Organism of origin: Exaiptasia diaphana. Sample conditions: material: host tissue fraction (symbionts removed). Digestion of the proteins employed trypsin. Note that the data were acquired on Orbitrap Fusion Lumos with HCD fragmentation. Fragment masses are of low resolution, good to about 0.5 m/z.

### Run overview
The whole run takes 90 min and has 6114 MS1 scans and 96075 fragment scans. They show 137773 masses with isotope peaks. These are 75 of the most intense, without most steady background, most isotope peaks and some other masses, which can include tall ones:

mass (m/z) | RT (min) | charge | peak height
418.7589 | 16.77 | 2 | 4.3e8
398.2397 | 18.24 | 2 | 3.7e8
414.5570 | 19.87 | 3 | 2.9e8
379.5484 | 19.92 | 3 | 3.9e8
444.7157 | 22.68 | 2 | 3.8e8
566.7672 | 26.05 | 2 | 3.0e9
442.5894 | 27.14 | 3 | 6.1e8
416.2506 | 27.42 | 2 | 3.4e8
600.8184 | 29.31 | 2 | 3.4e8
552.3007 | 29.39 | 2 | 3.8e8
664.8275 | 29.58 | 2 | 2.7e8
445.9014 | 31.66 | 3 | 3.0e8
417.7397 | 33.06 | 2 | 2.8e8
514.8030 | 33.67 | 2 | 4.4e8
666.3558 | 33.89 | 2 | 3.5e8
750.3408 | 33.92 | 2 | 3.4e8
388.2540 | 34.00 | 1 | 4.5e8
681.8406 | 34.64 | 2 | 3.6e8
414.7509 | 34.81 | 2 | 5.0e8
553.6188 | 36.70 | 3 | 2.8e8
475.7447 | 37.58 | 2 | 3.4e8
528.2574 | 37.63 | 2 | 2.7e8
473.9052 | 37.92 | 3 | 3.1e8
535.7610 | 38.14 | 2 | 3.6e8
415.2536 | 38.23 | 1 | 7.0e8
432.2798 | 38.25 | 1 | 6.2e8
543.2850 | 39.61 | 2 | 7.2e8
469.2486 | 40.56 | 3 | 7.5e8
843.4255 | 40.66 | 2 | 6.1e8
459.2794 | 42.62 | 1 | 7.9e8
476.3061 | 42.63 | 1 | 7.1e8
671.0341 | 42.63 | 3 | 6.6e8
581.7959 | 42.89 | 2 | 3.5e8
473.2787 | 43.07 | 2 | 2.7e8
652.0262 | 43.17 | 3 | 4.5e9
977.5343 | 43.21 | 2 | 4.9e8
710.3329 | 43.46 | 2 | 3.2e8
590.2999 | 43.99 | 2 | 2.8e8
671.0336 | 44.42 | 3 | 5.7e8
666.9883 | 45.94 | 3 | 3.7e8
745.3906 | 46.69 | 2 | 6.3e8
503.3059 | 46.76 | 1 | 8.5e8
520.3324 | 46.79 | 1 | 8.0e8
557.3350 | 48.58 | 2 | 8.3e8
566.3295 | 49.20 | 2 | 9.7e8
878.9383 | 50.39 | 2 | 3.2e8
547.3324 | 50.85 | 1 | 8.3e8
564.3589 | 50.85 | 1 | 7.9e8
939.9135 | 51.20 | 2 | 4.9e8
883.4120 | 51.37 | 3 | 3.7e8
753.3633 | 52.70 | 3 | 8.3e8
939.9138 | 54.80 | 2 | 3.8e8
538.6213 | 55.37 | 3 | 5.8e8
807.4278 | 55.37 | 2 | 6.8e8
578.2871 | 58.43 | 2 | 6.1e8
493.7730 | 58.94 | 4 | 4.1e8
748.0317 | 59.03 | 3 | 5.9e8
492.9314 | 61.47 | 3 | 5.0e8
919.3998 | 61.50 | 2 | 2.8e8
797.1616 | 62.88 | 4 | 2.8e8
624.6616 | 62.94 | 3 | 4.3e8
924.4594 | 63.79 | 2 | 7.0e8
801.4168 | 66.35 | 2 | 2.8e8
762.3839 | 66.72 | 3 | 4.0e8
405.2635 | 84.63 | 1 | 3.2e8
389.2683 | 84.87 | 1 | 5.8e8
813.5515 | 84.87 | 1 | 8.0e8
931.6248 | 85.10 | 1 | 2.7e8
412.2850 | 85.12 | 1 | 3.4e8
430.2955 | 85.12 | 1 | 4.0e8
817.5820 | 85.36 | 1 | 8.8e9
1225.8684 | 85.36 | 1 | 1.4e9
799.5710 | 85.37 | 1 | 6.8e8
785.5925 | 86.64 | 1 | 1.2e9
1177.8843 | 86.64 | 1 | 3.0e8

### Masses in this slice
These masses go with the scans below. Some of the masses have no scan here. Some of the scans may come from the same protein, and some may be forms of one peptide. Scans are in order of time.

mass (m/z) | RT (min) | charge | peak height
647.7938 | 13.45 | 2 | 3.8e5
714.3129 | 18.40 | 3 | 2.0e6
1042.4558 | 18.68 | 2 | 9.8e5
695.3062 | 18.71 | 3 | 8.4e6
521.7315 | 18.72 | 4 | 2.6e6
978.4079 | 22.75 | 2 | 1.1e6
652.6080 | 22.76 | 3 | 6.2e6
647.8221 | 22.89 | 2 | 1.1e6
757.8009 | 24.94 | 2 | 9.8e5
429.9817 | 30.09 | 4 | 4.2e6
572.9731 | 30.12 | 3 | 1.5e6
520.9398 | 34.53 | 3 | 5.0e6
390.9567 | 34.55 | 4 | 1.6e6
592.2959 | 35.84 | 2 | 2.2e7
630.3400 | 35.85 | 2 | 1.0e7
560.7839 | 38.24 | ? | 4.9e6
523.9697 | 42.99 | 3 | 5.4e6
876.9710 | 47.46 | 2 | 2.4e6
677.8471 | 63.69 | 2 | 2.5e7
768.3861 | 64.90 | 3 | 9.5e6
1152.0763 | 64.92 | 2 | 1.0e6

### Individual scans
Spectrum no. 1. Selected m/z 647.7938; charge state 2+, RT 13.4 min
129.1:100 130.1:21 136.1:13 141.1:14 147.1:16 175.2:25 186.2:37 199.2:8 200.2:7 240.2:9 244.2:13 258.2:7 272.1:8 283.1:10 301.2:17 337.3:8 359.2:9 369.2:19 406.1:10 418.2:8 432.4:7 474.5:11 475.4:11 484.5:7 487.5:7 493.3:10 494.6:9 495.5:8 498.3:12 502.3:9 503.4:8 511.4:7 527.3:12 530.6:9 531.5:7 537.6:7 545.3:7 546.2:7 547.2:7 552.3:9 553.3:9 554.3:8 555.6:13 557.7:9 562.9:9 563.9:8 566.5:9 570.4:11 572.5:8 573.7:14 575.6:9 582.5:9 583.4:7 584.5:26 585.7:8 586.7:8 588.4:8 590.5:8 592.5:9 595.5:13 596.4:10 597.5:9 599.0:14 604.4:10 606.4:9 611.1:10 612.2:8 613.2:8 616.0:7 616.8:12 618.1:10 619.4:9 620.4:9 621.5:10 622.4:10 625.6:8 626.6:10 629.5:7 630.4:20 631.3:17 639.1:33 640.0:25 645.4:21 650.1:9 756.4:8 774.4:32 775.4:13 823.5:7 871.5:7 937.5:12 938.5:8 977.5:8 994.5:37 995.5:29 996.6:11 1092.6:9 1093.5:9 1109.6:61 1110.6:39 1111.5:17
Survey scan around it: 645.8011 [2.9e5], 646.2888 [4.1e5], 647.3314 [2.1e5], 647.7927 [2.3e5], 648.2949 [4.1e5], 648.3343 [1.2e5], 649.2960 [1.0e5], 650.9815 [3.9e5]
Ranked matches:
1. GKDGYEFEGHR (0.99)
Source protein: RRM domain-containing protein (A0A913X1Y6)
Ions assigned:
Y immonium: 136.1
y(1): 175.2
b(2): 186.2
b(3)-H2O: 283.1
b(3): 301.2
y(3): 369.2
y(4): 498.3
y(10)++: 619.4
precursor-H2O++: 639.1
y(5): 645.4
y(6)-H2O: 756.4
y(6): 774.4
y(6) 13C: 775.4
y(7): 937.5
y(7) 13C: 938.5
y(8): 994.5
y(8) 13C: 995.5
y(9): 1109.6
y(9) 13C: 1110.6

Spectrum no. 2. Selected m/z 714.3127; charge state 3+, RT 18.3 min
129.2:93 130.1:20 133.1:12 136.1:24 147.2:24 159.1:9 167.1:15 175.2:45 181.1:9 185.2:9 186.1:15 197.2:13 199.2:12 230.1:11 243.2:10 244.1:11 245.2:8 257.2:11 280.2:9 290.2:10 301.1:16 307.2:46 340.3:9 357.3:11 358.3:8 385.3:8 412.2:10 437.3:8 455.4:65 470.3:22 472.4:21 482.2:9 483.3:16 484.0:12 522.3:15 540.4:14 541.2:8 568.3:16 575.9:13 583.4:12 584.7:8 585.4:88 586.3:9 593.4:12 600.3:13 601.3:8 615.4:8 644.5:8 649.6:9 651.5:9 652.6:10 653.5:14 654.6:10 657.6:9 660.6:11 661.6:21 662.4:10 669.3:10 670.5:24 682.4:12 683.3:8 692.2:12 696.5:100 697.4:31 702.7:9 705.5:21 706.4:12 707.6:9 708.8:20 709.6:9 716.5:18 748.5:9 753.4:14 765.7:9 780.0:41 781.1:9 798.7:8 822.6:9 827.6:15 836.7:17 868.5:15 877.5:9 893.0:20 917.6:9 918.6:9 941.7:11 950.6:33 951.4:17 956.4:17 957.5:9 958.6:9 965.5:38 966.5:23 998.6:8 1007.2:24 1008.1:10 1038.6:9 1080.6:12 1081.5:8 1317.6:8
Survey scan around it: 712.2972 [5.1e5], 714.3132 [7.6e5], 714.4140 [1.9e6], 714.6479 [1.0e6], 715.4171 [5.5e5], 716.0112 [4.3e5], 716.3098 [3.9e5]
Ranked matches:
1. KLDSTTC[Carbamidomethyl]ANH[Carbamidomethyl]EDEIYC[Carbamidomethyl]K (0.90)
Source protein: LIM zinc-binding domain-containing protein (A0A913YTC3)
Ions assigned:
y(1)-H2O: 129.2
Y immonium: 136.1
y(1): 147.2
y(2)-NH3: 290.2
y(2): 307.2
b(3)-NH3: 340.3
b(3): 357.3
y(3): 470.3
y(8)++: 575.9
y(4): 583.4
b(10)++: 593.4
y(11)++: 748.5
b(13)++: 780.0
y(12)++: 798.7
y(6) or b(14)-H2O++: 827.6
b(14)++: 836.7
b(8): 877.5
y(14)++: 893.0
y(15)++: 950.6
y(7): 956.4
y(7) 13C: 957.5
y(16)++: 1007.2

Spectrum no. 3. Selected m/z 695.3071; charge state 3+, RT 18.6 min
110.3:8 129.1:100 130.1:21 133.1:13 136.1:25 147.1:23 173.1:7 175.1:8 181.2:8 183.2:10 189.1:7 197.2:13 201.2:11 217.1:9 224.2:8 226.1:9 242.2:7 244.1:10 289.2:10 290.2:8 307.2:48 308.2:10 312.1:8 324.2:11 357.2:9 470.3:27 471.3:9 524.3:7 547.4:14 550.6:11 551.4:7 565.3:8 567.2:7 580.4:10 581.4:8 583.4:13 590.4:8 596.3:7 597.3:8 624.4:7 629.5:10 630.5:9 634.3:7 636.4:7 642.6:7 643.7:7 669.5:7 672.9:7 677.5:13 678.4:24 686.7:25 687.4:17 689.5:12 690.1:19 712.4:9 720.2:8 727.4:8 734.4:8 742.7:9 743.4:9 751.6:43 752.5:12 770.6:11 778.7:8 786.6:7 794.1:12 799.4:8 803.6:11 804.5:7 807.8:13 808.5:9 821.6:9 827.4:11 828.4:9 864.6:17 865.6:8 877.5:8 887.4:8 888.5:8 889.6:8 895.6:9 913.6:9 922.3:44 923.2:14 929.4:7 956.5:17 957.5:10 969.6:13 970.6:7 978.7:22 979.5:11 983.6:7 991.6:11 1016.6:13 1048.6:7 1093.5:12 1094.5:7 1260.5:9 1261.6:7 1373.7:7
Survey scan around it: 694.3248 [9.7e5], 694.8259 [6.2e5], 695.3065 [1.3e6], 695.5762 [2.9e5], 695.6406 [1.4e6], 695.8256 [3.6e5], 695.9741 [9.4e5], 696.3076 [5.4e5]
Relative to scan 2, the neutral mass is about 57.02 Da lighter. Shared peaks include scan 2's b(3), b(8), y(1), y(2), y(3), y(4) and y(7). Moved by the same mass, divided by the ion's charge: scan 2's b(13)++ to 751.6, b(14)++ to 807.8, y(8)++ to 547.4, y(12)++ to 770.6, y(14)++ to 864.6.
Ranked matches:
1. KLDSTTC[Carbamidomethyl]ANHEDEIYC[Carbamidomethyl]K (0.99)
Source protein: LIM zinc-binding domain-containing protein (A0A913YTC3)
Ions assigned:
H immonium: 110.3
y(1)-H2O: 129.1
Y immonium: 136.1
y(1): 147.1
b(2)-H2O: 224.2
b(2): 242.2
y(2)-H2O: 289.2
y(2): 307.2
b(3): 357.2
y(3): 470.3
y(3) 13C: 471.3
y(8)++: 547.4
y(4): 583.4
b(11)++: 629.5
precursor-H2O+++: 689.5
y(5): 712.4
b(13)++: 751.6
y(12)++: 770.6
b(14)++: 807.8
y(6): 827.4
y(14)++: 864.6
b(8): 877.5
b(15)++: 889.6
y(15)++: 922.3
y(7): 956.5
y(7) 13C: 957.5
b(16)++ or y(16)-H2O++: 969.6
y(16)++: 978.7
b(9): 991.6
y(8): 1093.5
y(8) 13C: 1094.5
y(10)-H2O: 1260.5

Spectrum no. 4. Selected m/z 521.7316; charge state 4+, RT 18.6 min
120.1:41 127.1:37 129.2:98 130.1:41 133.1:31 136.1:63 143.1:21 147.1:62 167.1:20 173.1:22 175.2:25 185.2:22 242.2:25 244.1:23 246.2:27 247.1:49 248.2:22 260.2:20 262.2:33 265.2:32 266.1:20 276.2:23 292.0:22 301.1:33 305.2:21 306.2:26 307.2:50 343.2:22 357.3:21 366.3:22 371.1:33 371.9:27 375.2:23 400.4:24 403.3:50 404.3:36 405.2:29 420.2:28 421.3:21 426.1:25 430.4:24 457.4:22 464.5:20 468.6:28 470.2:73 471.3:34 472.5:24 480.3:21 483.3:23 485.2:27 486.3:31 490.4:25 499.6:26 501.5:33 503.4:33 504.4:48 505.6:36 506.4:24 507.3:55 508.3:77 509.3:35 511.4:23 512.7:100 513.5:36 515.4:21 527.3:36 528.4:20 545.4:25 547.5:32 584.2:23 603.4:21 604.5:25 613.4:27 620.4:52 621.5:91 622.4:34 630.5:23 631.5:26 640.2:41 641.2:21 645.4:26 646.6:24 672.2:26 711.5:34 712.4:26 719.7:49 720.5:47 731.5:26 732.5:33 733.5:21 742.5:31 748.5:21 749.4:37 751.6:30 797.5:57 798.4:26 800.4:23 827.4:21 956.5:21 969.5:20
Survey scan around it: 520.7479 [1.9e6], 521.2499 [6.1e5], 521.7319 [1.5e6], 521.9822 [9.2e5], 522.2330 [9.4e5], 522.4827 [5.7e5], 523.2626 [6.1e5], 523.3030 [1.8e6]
Same neutral mass as scan 3, in a different charge state and at about the same time. Shared peaks include that scan's b(3), b(13)++, y(1), y(2), y(3), y(6), y(7) and y(8)++.
Ranked matches:
1. KLDSTTC[Carbamidomethyl]ANHEDEIYC[Carbamidomethyl]K (0.99)
Source protein: LIM zinc-binding domain-containing protein (A0A913YTC3)
Ions assigned:
y(1)-H2O: 129.2
Y immonium: 136.1
y(1): 147.1
b(2): 242.2
y(2): 307.2
b(3): 357.3
y(3): 470.2
b(13)+++: 501.5
b(5): 545.4
y(8)++: 547.5
y(9)++: 604.5
y(10)++: 640.2
y(11)++: 719.7
b(13)++: 751.6
y(6): 827.4
y(7): 956.5
b(16)++ or y(16)-H2O++: 969.5

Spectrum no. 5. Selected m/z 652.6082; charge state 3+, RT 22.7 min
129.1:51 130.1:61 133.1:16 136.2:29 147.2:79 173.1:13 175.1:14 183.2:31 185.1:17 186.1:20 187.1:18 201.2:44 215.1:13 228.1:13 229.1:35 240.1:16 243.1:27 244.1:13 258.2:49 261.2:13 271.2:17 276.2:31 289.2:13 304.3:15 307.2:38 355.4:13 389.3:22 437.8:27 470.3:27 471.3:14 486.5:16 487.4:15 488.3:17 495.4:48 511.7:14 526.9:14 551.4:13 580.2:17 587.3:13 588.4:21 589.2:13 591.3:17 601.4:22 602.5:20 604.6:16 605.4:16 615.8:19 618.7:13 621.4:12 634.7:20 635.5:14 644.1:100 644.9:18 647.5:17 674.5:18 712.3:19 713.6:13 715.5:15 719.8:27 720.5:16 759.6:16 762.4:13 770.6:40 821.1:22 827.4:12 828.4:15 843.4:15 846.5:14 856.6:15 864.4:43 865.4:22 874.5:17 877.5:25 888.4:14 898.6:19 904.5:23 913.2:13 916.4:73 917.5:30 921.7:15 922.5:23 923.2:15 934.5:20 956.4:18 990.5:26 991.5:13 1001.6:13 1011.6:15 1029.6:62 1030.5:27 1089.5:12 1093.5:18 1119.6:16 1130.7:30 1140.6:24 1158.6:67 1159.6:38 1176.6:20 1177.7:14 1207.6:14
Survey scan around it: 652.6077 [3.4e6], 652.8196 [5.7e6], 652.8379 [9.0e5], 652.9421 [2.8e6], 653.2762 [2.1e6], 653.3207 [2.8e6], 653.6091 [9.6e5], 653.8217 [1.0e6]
Compared with scan 4, the neutral mass is about 128.09 Da lighter. Recurring here: scan 4's y(1), y(2), y(3), y(6), y(7), y(9)++ and y(11)++. Moved by the same mass: that scan's b(3) to 229.1 (b(2) here).
Ranked matches:
1. LDSTTC[Carbamidomethyl]ANHEDEIYC[Carbamidomethyl]K (0.99)
Source protein: LIM zinc-binding domain-containing protein (A0A913YTC3)
Ions assigned:
y(1)-H2O: 129.1
Y immonium: 136.2
y(1): 147.2
a(2): 201.2
b(2): 229.1
y(2)-H2O: 289.2
y(2): 307.2
y(3): 470.3
y(9)++: 604.6
y(5): 712.3
y(11)++: 719.8
y(12)++: 770.6
y(13)++: 821.1
y(6): 827.4
y(14)++: 864.4
y(7): 956.4
y(8): 1093.5
y(9): 1207.6

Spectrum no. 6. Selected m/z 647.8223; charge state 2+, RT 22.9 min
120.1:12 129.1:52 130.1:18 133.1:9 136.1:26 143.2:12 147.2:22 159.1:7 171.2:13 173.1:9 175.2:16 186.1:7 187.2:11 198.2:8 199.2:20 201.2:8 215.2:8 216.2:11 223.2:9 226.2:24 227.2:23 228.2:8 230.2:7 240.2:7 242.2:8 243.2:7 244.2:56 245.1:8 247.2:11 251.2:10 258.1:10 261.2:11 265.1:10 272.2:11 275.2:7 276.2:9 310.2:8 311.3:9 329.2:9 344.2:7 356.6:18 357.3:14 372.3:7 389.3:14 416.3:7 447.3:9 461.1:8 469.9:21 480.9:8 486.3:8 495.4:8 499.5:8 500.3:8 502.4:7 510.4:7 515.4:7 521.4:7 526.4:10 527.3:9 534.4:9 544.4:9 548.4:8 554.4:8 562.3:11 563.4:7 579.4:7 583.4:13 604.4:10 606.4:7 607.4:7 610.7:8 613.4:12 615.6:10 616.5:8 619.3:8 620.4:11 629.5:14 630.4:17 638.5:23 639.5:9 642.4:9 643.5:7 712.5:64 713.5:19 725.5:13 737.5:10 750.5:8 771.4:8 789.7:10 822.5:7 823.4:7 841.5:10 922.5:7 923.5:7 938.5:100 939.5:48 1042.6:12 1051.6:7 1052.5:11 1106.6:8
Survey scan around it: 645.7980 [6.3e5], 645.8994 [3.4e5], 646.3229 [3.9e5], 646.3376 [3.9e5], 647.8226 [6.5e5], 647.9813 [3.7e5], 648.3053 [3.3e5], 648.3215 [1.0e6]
Ranked matches:
1. ENLPEPASQGPR (0.99)
Source protein: UBL3-like ubiquitin domain-containing protein (A0A913XJ19)
Ions assigned:
y(1): 175.2
a(2): 216.2
b(2)-H2O: 226.2
b(2): 244.2
y(2): 272.2
y(3)-H2O: 311.3
y(3) or a(3): 329.2
b(3): 357.3
y(9)++: 469.9
y(10)++ or y(5)-H2O: 526.4
y(5): 544.4
b(5): 583.4
y(7): 712.5
y(7) 13C: 713.5
y(8): 841.5
y(9): 938.5
y(9) 13C: 939.5
y(10): 1051.6

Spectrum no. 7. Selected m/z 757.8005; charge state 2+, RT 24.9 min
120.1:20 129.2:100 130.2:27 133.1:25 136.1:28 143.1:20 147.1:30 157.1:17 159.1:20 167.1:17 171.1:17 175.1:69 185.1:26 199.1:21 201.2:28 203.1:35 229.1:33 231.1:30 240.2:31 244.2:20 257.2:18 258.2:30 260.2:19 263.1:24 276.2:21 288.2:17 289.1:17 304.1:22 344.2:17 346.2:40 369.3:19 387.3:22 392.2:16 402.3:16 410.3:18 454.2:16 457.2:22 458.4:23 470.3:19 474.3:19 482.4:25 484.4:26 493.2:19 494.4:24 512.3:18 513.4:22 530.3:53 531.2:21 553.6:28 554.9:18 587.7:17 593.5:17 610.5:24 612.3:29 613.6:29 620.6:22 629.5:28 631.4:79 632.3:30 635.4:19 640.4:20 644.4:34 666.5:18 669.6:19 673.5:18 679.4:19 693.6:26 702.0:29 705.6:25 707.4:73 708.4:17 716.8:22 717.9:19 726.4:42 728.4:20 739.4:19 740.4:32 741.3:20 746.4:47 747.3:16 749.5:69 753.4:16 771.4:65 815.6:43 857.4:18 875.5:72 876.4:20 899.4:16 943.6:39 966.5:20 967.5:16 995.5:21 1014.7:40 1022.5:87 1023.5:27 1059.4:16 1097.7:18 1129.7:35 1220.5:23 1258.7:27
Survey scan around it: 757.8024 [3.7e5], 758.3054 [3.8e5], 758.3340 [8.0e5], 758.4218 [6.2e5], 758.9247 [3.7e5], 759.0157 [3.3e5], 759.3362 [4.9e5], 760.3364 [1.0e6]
Ranked matches:
1. TEDM[Oxidation]FEDTPEER (0.99)
Source protein: Large ribosomal subunit protein eL6 (A0A913Y9T0)
Ions assigned:
F immonium: 120.1
y(1): 175.1
a(2): 203.1
b(2): 231.1
y(2): 304.1
b(3): 346.2
b(4): 493.2
y(4): 530.3
y(4) 13C: 531.2
a(5): 612.3
y(5): 631.4
y(5) 13C: 632.3
b(5): 640.4
y(11)++: 707.4
y(6)-H2O: 728.4
y(6): 746.4
y(6) 13C: 747.3
y(7)-H2O: 857.4
y(7): 875.5
y(7) 13C: 876.4
y(8): 1022.5
y(8) 13C: 1023.5

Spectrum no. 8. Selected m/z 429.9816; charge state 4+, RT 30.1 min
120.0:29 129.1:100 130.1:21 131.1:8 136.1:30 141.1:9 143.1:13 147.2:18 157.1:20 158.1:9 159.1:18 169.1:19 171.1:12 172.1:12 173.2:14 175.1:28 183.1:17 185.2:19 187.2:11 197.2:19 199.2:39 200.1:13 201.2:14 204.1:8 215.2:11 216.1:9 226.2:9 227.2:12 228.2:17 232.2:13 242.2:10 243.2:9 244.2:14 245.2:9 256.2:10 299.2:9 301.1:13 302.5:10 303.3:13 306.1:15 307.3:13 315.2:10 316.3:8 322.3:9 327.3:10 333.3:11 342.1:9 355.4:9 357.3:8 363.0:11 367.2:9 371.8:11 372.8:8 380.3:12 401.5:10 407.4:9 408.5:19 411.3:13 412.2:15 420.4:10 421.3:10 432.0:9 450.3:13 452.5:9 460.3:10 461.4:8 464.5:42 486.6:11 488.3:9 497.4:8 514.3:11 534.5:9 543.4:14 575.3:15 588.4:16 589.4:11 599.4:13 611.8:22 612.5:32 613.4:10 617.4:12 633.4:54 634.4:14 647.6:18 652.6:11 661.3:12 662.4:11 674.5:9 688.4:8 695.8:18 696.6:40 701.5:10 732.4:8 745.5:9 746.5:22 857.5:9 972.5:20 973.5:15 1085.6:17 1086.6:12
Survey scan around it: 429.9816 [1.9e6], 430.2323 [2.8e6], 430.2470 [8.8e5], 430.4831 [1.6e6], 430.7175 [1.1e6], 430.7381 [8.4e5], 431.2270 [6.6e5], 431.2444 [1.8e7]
Ranked matches:
1. VKVPAHLDDEYFKR (0.99)
Source protein: Large ribosomal subunit protein eL6 (A0A913Y9T0)
Ions assigned:
F immonium: 120.0
Y immonium: 136.1
y(1): 175.1
b(2): 228.2
y(2): 303.3
b(3): 327.3
y(3): 450.3
y(11)+++: 464.5
b(9)++: 488.3
y(12)+++: 497.4
y(8)++: 543.4
y(9)++: 611.8
y(10)++: 647.6
y(11)++: 695.8
b(7) or y(12)++: 745.5
y(6): 857.5
y(7): 972.5
y(7) 13C: 973.5
y(8): 1085.6
y(8) 13C: 1086.6

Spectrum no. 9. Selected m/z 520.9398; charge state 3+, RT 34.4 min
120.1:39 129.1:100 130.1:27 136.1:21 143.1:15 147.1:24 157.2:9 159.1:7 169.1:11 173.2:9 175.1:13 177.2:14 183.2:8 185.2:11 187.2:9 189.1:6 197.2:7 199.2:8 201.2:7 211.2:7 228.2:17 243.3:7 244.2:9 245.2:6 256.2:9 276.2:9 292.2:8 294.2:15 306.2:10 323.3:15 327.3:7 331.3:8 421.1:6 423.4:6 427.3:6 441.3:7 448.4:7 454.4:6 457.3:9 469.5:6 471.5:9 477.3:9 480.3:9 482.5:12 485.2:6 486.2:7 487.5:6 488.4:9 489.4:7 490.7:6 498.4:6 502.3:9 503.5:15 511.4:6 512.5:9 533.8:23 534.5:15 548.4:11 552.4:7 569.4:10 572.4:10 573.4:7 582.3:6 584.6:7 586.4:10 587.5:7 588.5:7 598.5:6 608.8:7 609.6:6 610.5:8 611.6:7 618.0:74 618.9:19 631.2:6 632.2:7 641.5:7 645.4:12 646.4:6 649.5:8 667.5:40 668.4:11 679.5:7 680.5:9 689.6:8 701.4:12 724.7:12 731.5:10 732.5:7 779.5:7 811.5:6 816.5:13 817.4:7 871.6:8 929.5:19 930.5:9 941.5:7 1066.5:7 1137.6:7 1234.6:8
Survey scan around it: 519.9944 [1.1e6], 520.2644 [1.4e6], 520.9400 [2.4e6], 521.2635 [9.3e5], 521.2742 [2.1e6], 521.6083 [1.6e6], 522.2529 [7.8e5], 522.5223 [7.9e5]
Relative to scan 8, this peptide measures about 156.10 Da lighter. Recurring here: that scan's b(2), b(3) and b(9)++. Shifted by that mass: that scan's y(2) to 147.1 (y(1) here), y(3) to 294.2 (y(2) here), y(6) to 701.4 (y(5) here), y(7) to 816.5 (y(6) here), y(8) to 929.5 (y(7) here).
Ranked matches:
1. VKVPAHLDDEYFK (0.99)
Source protein: Large ribosomal subunit protein eL6 (A0A913Y9T0)
Ions assigned:
F immonium: 120.1
y(1)-H2O: 129.1
Y immonium: 136.1
y(1): 147.1
b(2)-NH3: 211.2
b(2): 228.2
y(2)-H2O: 276.2
y(2): 294.2
b(3): 327.3
y(3): 457.3
b(5)-H2O: 477.3
b(9)++: 488.4
y(8)++: 533.8
y(9)++: 569.4
y(4): 586.4
y(10)++: 618.0
y(11)++: 667.5
y(5): 701.4
y(12)++: 731.5
y(6): 816.5
y(6) 13C: 817.4
y(7): 929.5
y(7) 13C: 930.5
y(8): 1066.5
y(9): 1137.6
y(10): 1234.6

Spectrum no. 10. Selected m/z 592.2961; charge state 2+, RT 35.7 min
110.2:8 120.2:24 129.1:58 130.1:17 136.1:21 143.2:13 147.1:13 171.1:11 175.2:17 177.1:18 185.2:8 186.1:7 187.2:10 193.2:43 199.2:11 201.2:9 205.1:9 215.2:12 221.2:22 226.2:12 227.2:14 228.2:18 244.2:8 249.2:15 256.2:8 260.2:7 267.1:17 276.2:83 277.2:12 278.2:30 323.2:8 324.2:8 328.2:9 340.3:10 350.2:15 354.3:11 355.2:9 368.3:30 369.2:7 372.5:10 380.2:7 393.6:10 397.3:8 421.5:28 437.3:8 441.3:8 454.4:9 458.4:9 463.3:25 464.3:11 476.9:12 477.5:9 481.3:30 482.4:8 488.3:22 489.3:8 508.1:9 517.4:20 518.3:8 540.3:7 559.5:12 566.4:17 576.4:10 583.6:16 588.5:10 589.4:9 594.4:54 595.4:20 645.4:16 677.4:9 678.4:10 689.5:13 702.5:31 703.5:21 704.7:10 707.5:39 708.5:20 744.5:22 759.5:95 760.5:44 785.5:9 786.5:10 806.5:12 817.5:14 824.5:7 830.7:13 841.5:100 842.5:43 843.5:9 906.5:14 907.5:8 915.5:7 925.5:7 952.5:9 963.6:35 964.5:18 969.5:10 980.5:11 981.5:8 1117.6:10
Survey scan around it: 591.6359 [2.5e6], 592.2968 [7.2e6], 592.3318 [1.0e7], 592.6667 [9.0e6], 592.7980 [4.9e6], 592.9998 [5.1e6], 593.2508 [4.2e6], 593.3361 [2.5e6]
Ranked matches:
1. GYGFGGGAGALTR (0.99)
Source protein: LIM zinc-binding domain-containing protein (A0A913YTC3)
Ions assigned:
F immonium: 120.2
Y immonium: 136.1
y(1): 175.2
a(2): 193.2
b(2): 221.2
b(3)-H2O: 260.2
y(2): 276.2
b(3): 278.2
y(7)++: 323.2
y(9)++: 380.2
a(4): 397.3
y(5): 517.4
y(5) 13C: 518.3
precursor-H2O++: 583.6
y(6): 588.5
y(7): 645.4
y(8): 702.5
y(9): 759.5
y(9) 13C: 760.5
y(10): 906.5
y(10) 13C: 907.5
y(11): 963.6
y(11) 13C: 964.5

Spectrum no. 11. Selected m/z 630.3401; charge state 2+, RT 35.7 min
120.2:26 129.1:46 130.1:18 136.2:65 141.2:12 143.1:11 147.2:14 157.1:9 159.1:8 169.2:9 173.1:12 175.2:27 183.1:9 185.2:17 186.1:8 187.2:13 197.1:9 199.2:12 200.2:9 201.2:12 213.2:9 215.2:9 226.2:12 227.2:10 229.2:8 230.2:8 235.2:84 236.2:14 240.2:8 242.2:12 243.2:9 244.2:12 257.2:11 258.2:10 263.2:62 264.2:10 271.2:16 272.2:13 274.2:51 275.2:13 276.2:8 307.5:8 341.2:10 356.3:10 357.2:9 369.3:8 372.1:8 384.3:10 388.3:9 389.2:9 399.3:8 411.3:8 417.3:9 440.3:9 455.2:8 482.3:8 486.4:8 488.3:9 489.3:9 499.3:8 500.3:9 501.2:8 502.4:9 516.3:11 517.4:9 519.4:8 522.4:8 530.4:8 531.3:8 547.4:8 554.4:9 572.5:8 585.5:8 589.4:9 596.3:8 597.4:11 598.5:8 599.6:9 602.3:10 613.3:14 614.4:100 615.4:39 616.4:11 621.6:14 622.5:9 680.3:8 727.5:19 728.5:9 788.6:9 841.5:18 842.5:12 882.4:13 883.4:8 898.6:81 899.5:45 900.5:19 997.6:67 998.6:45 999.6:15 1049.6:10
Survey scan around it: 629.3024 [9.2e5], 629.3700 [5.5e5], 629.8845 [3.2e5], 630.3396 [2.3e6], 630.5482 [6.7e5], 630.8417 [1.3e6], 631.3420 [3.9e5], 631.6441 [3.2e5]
Ranked matches:
1. VYVGNLPQDVR (0.99)
Source protein: RRM domain-containing protein (A0A913X1Y6)
Ions assigned:
Y immonium: 136.2
y(1): 175.2
a(2): 235.2
y(2)-NH3: 257.2
b(2): 263.2
y(2): 274.2
y(3): 389.2
y(4)-NH3: 500.3
y(4): 517.4
y(5)-H2O: 596.3
y(5)-NH3: 597.4
y(5): 614.4
y(5) 13C: 615.4
precursor-H2O++: 621.6
y(6): 727.5
y(6) 13C: 728.5
y(7): 841.5
y(7) 13C: 842.5
y(8): 898.6
y(8) 13C: 899.5
y(9): 997.6
y(9) 13C: 998.6

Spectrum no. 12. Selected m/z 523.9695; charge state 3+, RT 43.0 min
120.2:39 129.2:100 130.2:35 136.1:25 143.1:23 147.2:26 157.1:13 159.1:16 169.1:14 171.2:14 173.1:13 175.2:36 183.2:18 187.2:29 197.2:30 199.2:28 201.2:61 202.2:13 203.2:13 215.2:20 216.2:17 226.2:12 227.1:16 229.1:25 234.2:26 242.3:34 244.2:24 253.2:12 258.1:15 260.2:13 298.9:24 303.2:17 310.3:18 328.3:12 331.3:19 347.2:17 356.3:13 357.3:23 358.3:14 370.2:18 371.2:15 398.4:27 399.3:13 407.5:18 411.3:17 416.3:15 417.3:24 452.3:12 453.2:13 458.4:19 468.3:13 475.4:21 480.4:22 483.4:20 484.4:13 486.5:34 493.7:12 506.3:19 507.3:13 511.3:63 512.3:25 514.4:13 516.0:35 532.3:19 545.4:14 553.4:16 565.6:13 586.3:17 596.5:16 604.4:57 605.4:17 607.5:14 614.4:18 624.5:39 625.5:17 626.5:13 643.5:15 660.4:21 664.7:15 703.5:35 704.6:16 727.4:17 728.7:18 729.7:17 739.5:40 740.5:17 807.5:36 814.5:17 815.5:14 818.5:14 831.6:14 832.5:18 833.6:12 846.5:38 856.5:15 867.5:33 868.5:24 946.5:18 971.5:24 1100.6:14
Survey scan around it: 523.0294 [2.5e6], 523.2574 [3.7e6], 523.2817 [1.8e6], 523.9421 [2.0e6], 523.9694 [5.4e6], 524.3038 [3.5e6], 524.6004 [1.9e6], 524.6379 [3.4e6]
Ranked matches:
1. IRQLLDQVEQISK (0.99)
Source protein: GOLD domain-containing protein (A0A913X3X1)
Ions assigned:
y(1)-H2O: 129.2
y(1): 147.2
y(2): 234.2
a(2): 242.3
y(3): 347.2
b(3): 398.4
y(7)++: 416.3
y(4): 475.4
y(12)+++: 486.5
b(4): 511.3
b(4) 13C: 512.3
y(5)-H2O: 586.3
y(5): 604.4
y(5) 13C: 605.4
b(5)-NH3: 607.5
b(5): 624.5
b(5) 13C: 625.5
y(6): 703.5
y(6) 13C: 704.6
b(6): 739.5
b(6) 13C: 740.5
y(7): 831.6
b(7): 867.5
y(8): 946.5

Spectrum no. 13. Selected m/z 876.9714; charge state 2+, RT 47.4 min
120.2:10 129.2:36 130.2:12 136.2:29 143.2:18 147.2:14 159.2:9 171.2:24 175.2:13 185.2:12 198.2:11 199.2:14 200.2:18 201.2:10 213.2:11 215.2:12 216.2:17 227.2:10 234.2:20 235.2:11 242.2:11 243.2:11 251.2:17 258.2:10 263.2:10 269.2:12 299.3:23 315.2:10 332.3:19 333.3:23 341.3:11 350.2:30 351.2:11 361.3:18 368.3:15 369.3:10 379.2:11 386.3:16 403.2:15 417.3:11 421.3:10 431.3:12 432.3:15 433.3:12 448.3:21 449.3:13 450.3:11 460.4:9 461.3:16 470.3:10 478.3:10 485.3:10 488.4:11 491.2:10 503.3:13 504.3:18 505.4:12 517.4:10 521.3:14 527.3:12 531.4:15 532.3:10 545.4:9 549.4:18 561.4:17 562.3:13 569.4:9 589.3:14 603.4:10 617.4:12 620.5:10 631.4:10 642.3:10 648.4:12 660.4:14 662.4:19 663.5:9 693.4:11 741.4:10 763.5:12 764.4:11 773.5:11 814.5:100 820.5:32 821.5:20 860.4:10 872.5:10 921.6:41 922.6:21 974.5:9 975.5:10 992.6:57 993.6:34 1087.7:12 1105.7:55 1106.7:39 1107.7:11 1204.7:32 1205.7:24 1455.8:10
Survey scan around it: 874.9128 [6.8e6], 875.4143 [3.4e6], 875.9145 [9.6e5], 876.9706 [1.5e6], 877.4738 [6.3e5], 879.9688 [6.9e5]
Ranked matches:
1. VAQSYVIATGTTLDVSK (0.99)
Source protein: Large ribosomal subunit protein eL6 (A0A913Y9T0)
Ions assigned:
y(1)-H2O: 129.2
Y immonium: 136.2
a(2): 143.2
y(1): 147.2
b(2): 171.2
y(2)-H2O: 216.2
y(2): 234.2
b(3): 299.3
y(3)-H2O: 315.2
y(3): 333.3
b(4)-H2O: 368.3
b(4): 386.3
y(4)-NH3: 431.3
y(4): 448.3
y(9)++: 461.3
a(5): 521.3
b(5)-H2O: 531.4
b(5): 549.4
y(5): 561.4
a(6): 620.5
b(6)-NH3: 631.4
b(6): 648.4
y(6): 662.4
y(6) 13C: 663.5
y(7): 763.5
b(8)-H2O: 814.5
y(8): 820.5
y(8) 13C: 821.5
y(9): 921.6
y(9) 13C: 922.6
y(10)-NH3: 975.5
y(10): 992.6
y(10) 13C: 993.6
y(11)-H2O: 1087.7
y(11): 1105.7
y(11) 13C: 1106.7
y(12): 1204.7
y(12) 13C: 1205.7

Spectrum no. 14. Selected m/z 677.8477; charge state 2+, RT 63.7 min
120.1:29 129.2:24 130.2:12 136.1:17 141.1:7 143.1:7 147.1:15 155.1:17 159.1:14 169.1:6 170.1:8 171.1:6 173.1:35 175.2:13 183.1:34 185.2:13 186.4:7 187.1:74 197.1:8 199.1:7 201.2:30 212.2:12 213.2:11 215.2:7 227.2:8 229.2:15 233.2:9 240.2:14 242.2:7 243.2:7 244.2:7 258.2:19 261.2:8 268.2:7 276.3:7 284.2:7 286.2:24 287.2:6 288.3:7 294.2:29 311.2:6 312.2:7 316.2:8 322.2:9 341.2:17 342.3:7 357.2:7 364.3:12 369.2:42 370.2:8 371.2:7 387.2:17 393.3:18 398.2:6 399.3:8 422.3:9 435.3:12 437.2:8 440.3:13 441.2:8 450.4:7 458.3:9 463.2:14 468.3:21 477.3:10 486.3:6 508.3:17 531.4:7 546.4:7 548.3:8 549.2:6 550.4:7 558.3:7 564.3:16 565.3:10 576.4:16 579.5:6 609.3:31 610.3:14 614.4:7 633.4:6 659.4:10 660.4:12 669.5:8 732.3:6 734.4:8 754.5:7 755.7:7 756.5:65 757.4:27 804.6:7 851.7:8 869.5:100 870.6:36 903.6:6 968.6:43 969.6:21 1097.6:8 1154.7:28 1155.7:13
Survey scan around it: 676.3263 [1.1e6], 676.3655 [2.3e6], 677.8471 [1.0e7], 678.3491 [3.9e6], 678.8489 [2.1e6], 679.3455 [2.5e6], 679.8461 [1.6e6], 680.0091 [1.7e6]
Ranked matches:
1. EAGEVLFTDVFK (0.99)
Source protein: RRM domain-containing protein (A0A913X1Y6)
Ions assigned:
F immonium: 120.1
y(1)-H2O: 129.2
y(1): 147.1
a(2): 173.1
b(2)-H2O: 183.1
b(2): 201.2
b(3)-H2O: 240.2
b(3): 258.2
y(2)-H2O: 276.3
y(2): 294.2
b(4)-H2O: 369.2
b(4)-H2O 13C: 370.2
b(4): 387.2
y(3): 393.3
y(7)++: 435.3
a(5): 458.3
b(5)-H2O: 468.3
b(5): 486.3
y(4): 508.3
y(5): 609.3
y(5) 13C: 610.3
y(6): 756.5
y(6) 13C: 757.4
y(7): 869.5
y(7) 13C: 870.6
y(8): 968.6
y(8) 13C: 969.6
y(9): 1097.6
y(10): 1154.7
y(10) 13C: 1155.7

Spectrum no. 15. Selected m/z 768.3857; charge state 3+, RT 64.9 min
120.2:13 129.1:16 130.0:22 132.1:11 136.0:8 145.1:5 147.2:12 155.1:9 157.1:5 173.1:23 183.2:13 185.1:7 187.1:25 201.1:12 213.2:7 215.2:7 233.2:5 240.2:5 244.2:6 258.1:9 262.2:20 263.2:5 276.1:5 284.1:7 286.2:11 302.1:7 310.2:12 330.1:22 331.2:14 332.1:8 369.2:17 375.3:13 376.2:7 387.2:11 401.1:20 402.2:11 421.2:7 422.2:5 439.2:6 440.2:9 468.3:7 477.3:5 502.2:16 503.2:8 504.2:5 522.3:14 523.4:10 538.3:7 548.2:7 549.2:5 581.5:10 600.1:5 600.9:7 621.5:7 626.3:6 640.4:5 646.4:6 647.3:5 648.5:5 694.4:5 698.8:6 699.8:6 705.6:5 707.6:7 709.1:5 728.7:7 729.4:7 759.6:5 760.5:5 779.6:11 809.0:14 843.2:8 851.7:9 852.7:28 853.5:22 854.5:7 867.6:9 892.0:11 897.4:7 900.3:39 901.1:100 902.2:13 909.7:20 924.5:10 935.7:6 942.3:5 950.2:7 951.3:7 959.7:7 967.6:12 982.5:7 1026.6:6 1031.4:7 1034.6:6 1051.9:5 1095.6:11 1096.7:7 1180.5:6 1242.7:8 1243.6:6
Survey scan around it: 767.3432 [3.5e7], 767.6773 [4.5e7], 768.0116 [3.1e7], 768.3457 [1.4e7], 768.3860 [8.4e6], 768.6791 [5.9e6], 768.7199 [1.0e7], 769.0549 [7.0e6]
Compared with scan 14, the neutral mass is about 948.45 Da heavier. Shared peaks include that scan's b(2), b(3), b(4) and y(1). Shifted by that mass, divided by the ion's charge: scan 14's y(2) to 1242.7 (y(11) here), y(7)++ to 909.7 (y(16)++ here).
Ranked matches:
1. EAGEVLFTDVFKDGTGVVEYK (0.99)
Source protein: RRM domain-containing protein (A0A913X1Y6)
Ions assigned:
F immonium: 120.2
y(1)-H2O: 129.1
Y immonium: 136.0
y(1): 147.2
a(2): 173.1
b(2)-H2O: 183.2
b(2): 201.1
b(3)-H2O: 240.2
b(3): 258.1
y(2): 310.2
b(4)-H2O: 369.2
b(4): 387.2
y(3)-H2O: 421.2
y(3): 439.2
b(5)-H2O: 468.3
b(10)-H2O++: 522.3
y(4): 538.3
y(10)++: 548.2
y(6): 694.4
y(14)++: 779.6
y(16)++: 909.7
y(9): 967.6
y(10): 1095.6
y(10) 13C: 1096.7
y(11): 1242.7
y(11) 13C: 1243.6

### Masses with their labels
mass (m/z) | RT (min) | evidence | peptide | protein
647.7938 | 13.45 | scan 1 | GKDGYEFEGHR | RRM domain-containing protein (A0A913X1Y6)
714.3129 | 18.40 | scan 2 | KLDSTTC[Carbamidomethyl]ANH[Carbamidomethyl]EDEIYC[Carbamidomethyl]K | LIM zinc-binding domain-containing protein (A0A913YTC3)
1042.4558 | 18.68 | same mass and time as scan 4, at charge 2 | KLDSTTC[Carbamidomethyl]ANHEDEIYC[Carbamidomethyl]K | LIM zinc-binding domain-containing protein (A0A913YTC3)
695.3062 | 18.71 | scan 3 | KLDSTTC[Carbamidomethyl]ANHEDEIYC[Carbamidomethyl]K | LIM zinc-binding domain-containing protein (A0A913YTC3)
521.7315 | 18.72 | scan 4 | KLDSTTC[Carbamidomethyl]ANHEDEIYC[Carbamidomethyl]K | LIM zinc-binding domain-containing protein (A0A913YTC3)
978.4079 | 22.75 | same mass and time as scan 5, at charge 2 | LDSTTC[Carbamidomethyl]ANHEDEIYC[Carbamidomethyl]K | LIM zinc-binding domain-containing protein (A0A913YTC3)
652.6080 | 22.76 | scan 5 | LDSTTC[Carbamidomethyl]ANHEDEIYC[Carbamidomethyl]K | LIM zinc-binding domain-containing protein (A0A913YTC3)
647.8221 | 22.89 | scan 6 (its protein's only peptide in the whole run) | ENLPEPASQGPR | UBL3-like ubiquitin domain-containing protein (A0A913XJ19) (rests on one peptide)
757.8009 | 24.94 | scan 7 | TEDM[Oxidation]FEDTPEER | Large ribosomal subunit protein eL6 (A0A913Y9T0)
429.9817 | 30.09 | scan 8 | VKVPAHLDDEYFKR | Large ribosomal subunit protein eL6 (A0A913Y9T0)
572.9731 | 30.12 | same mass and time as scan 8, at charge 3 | VKVPAHLDDEYFKR | Large ribosomal subunit protein eL6 (A0A913Y9T0)
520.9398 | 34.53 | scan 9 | VKVPAHLDDEYFK | Large ribosomal subunit protein eL6 (A0A913Y9T0)
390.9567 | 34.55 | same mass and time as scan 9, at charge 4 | VKVPAHLDDEYFK | Large ribosomal subunit protein eL6 (A0A913Y9T0)
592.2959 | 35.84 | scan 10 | GYGFGGGAGALTR | LIM zinc-binding domain-containing protein (A0A913YTC3)
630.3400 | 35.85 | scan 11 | VYVGNLPQDVR | RRM domain-containing protein (A0A913X1Y6)
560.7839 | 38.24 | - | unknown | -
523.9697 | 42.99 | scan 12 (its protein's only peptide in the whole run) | IRQLLDQVEQISK | GOLD domain-containing protein (A0A913X3X1) (rests on one peptide)
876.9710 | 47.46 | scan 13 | VAQSYVIATGTTLDVSK | Large ribosomal subunit protein eL6 (A0A913Y9T0)
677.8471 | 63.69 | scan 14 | EAGEVLFTDVFK | RRM domain-containing protein (A0A913X1Y6)
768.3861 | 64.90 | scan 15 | EAGEVLFTDVFKDGTGVVEYK | RRM domain-containing protein (A0A913X1Y6)
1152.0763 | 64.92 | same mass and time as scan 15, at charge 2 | EAGEVLFTDVFKDGTGVVEYK | RRM domain-containing protein (A0A913X1Y6)

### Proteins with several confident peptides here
- Scans 1, 11, 14 and 15: 4 peptides of RRM domain-containing protein (A0A913X1Y6). These scans cover residues 11-21, 66-76 and 134-154 of its 253 residues.
- Scans 2, 3, 4, 5 and 10: 3 peptides of LIM zinc-binding domain-containing protein (A0A913YTC3). These scans cover residues 143-159 and 170-182 of its 184 residues.
- Scans 7, 8, 9 and 13: 4 peptides of Large ribosomal subunit protein eL6 (A0A913Y9T0). These scans cover residues 89-119 and 127-138 of its 186 residues.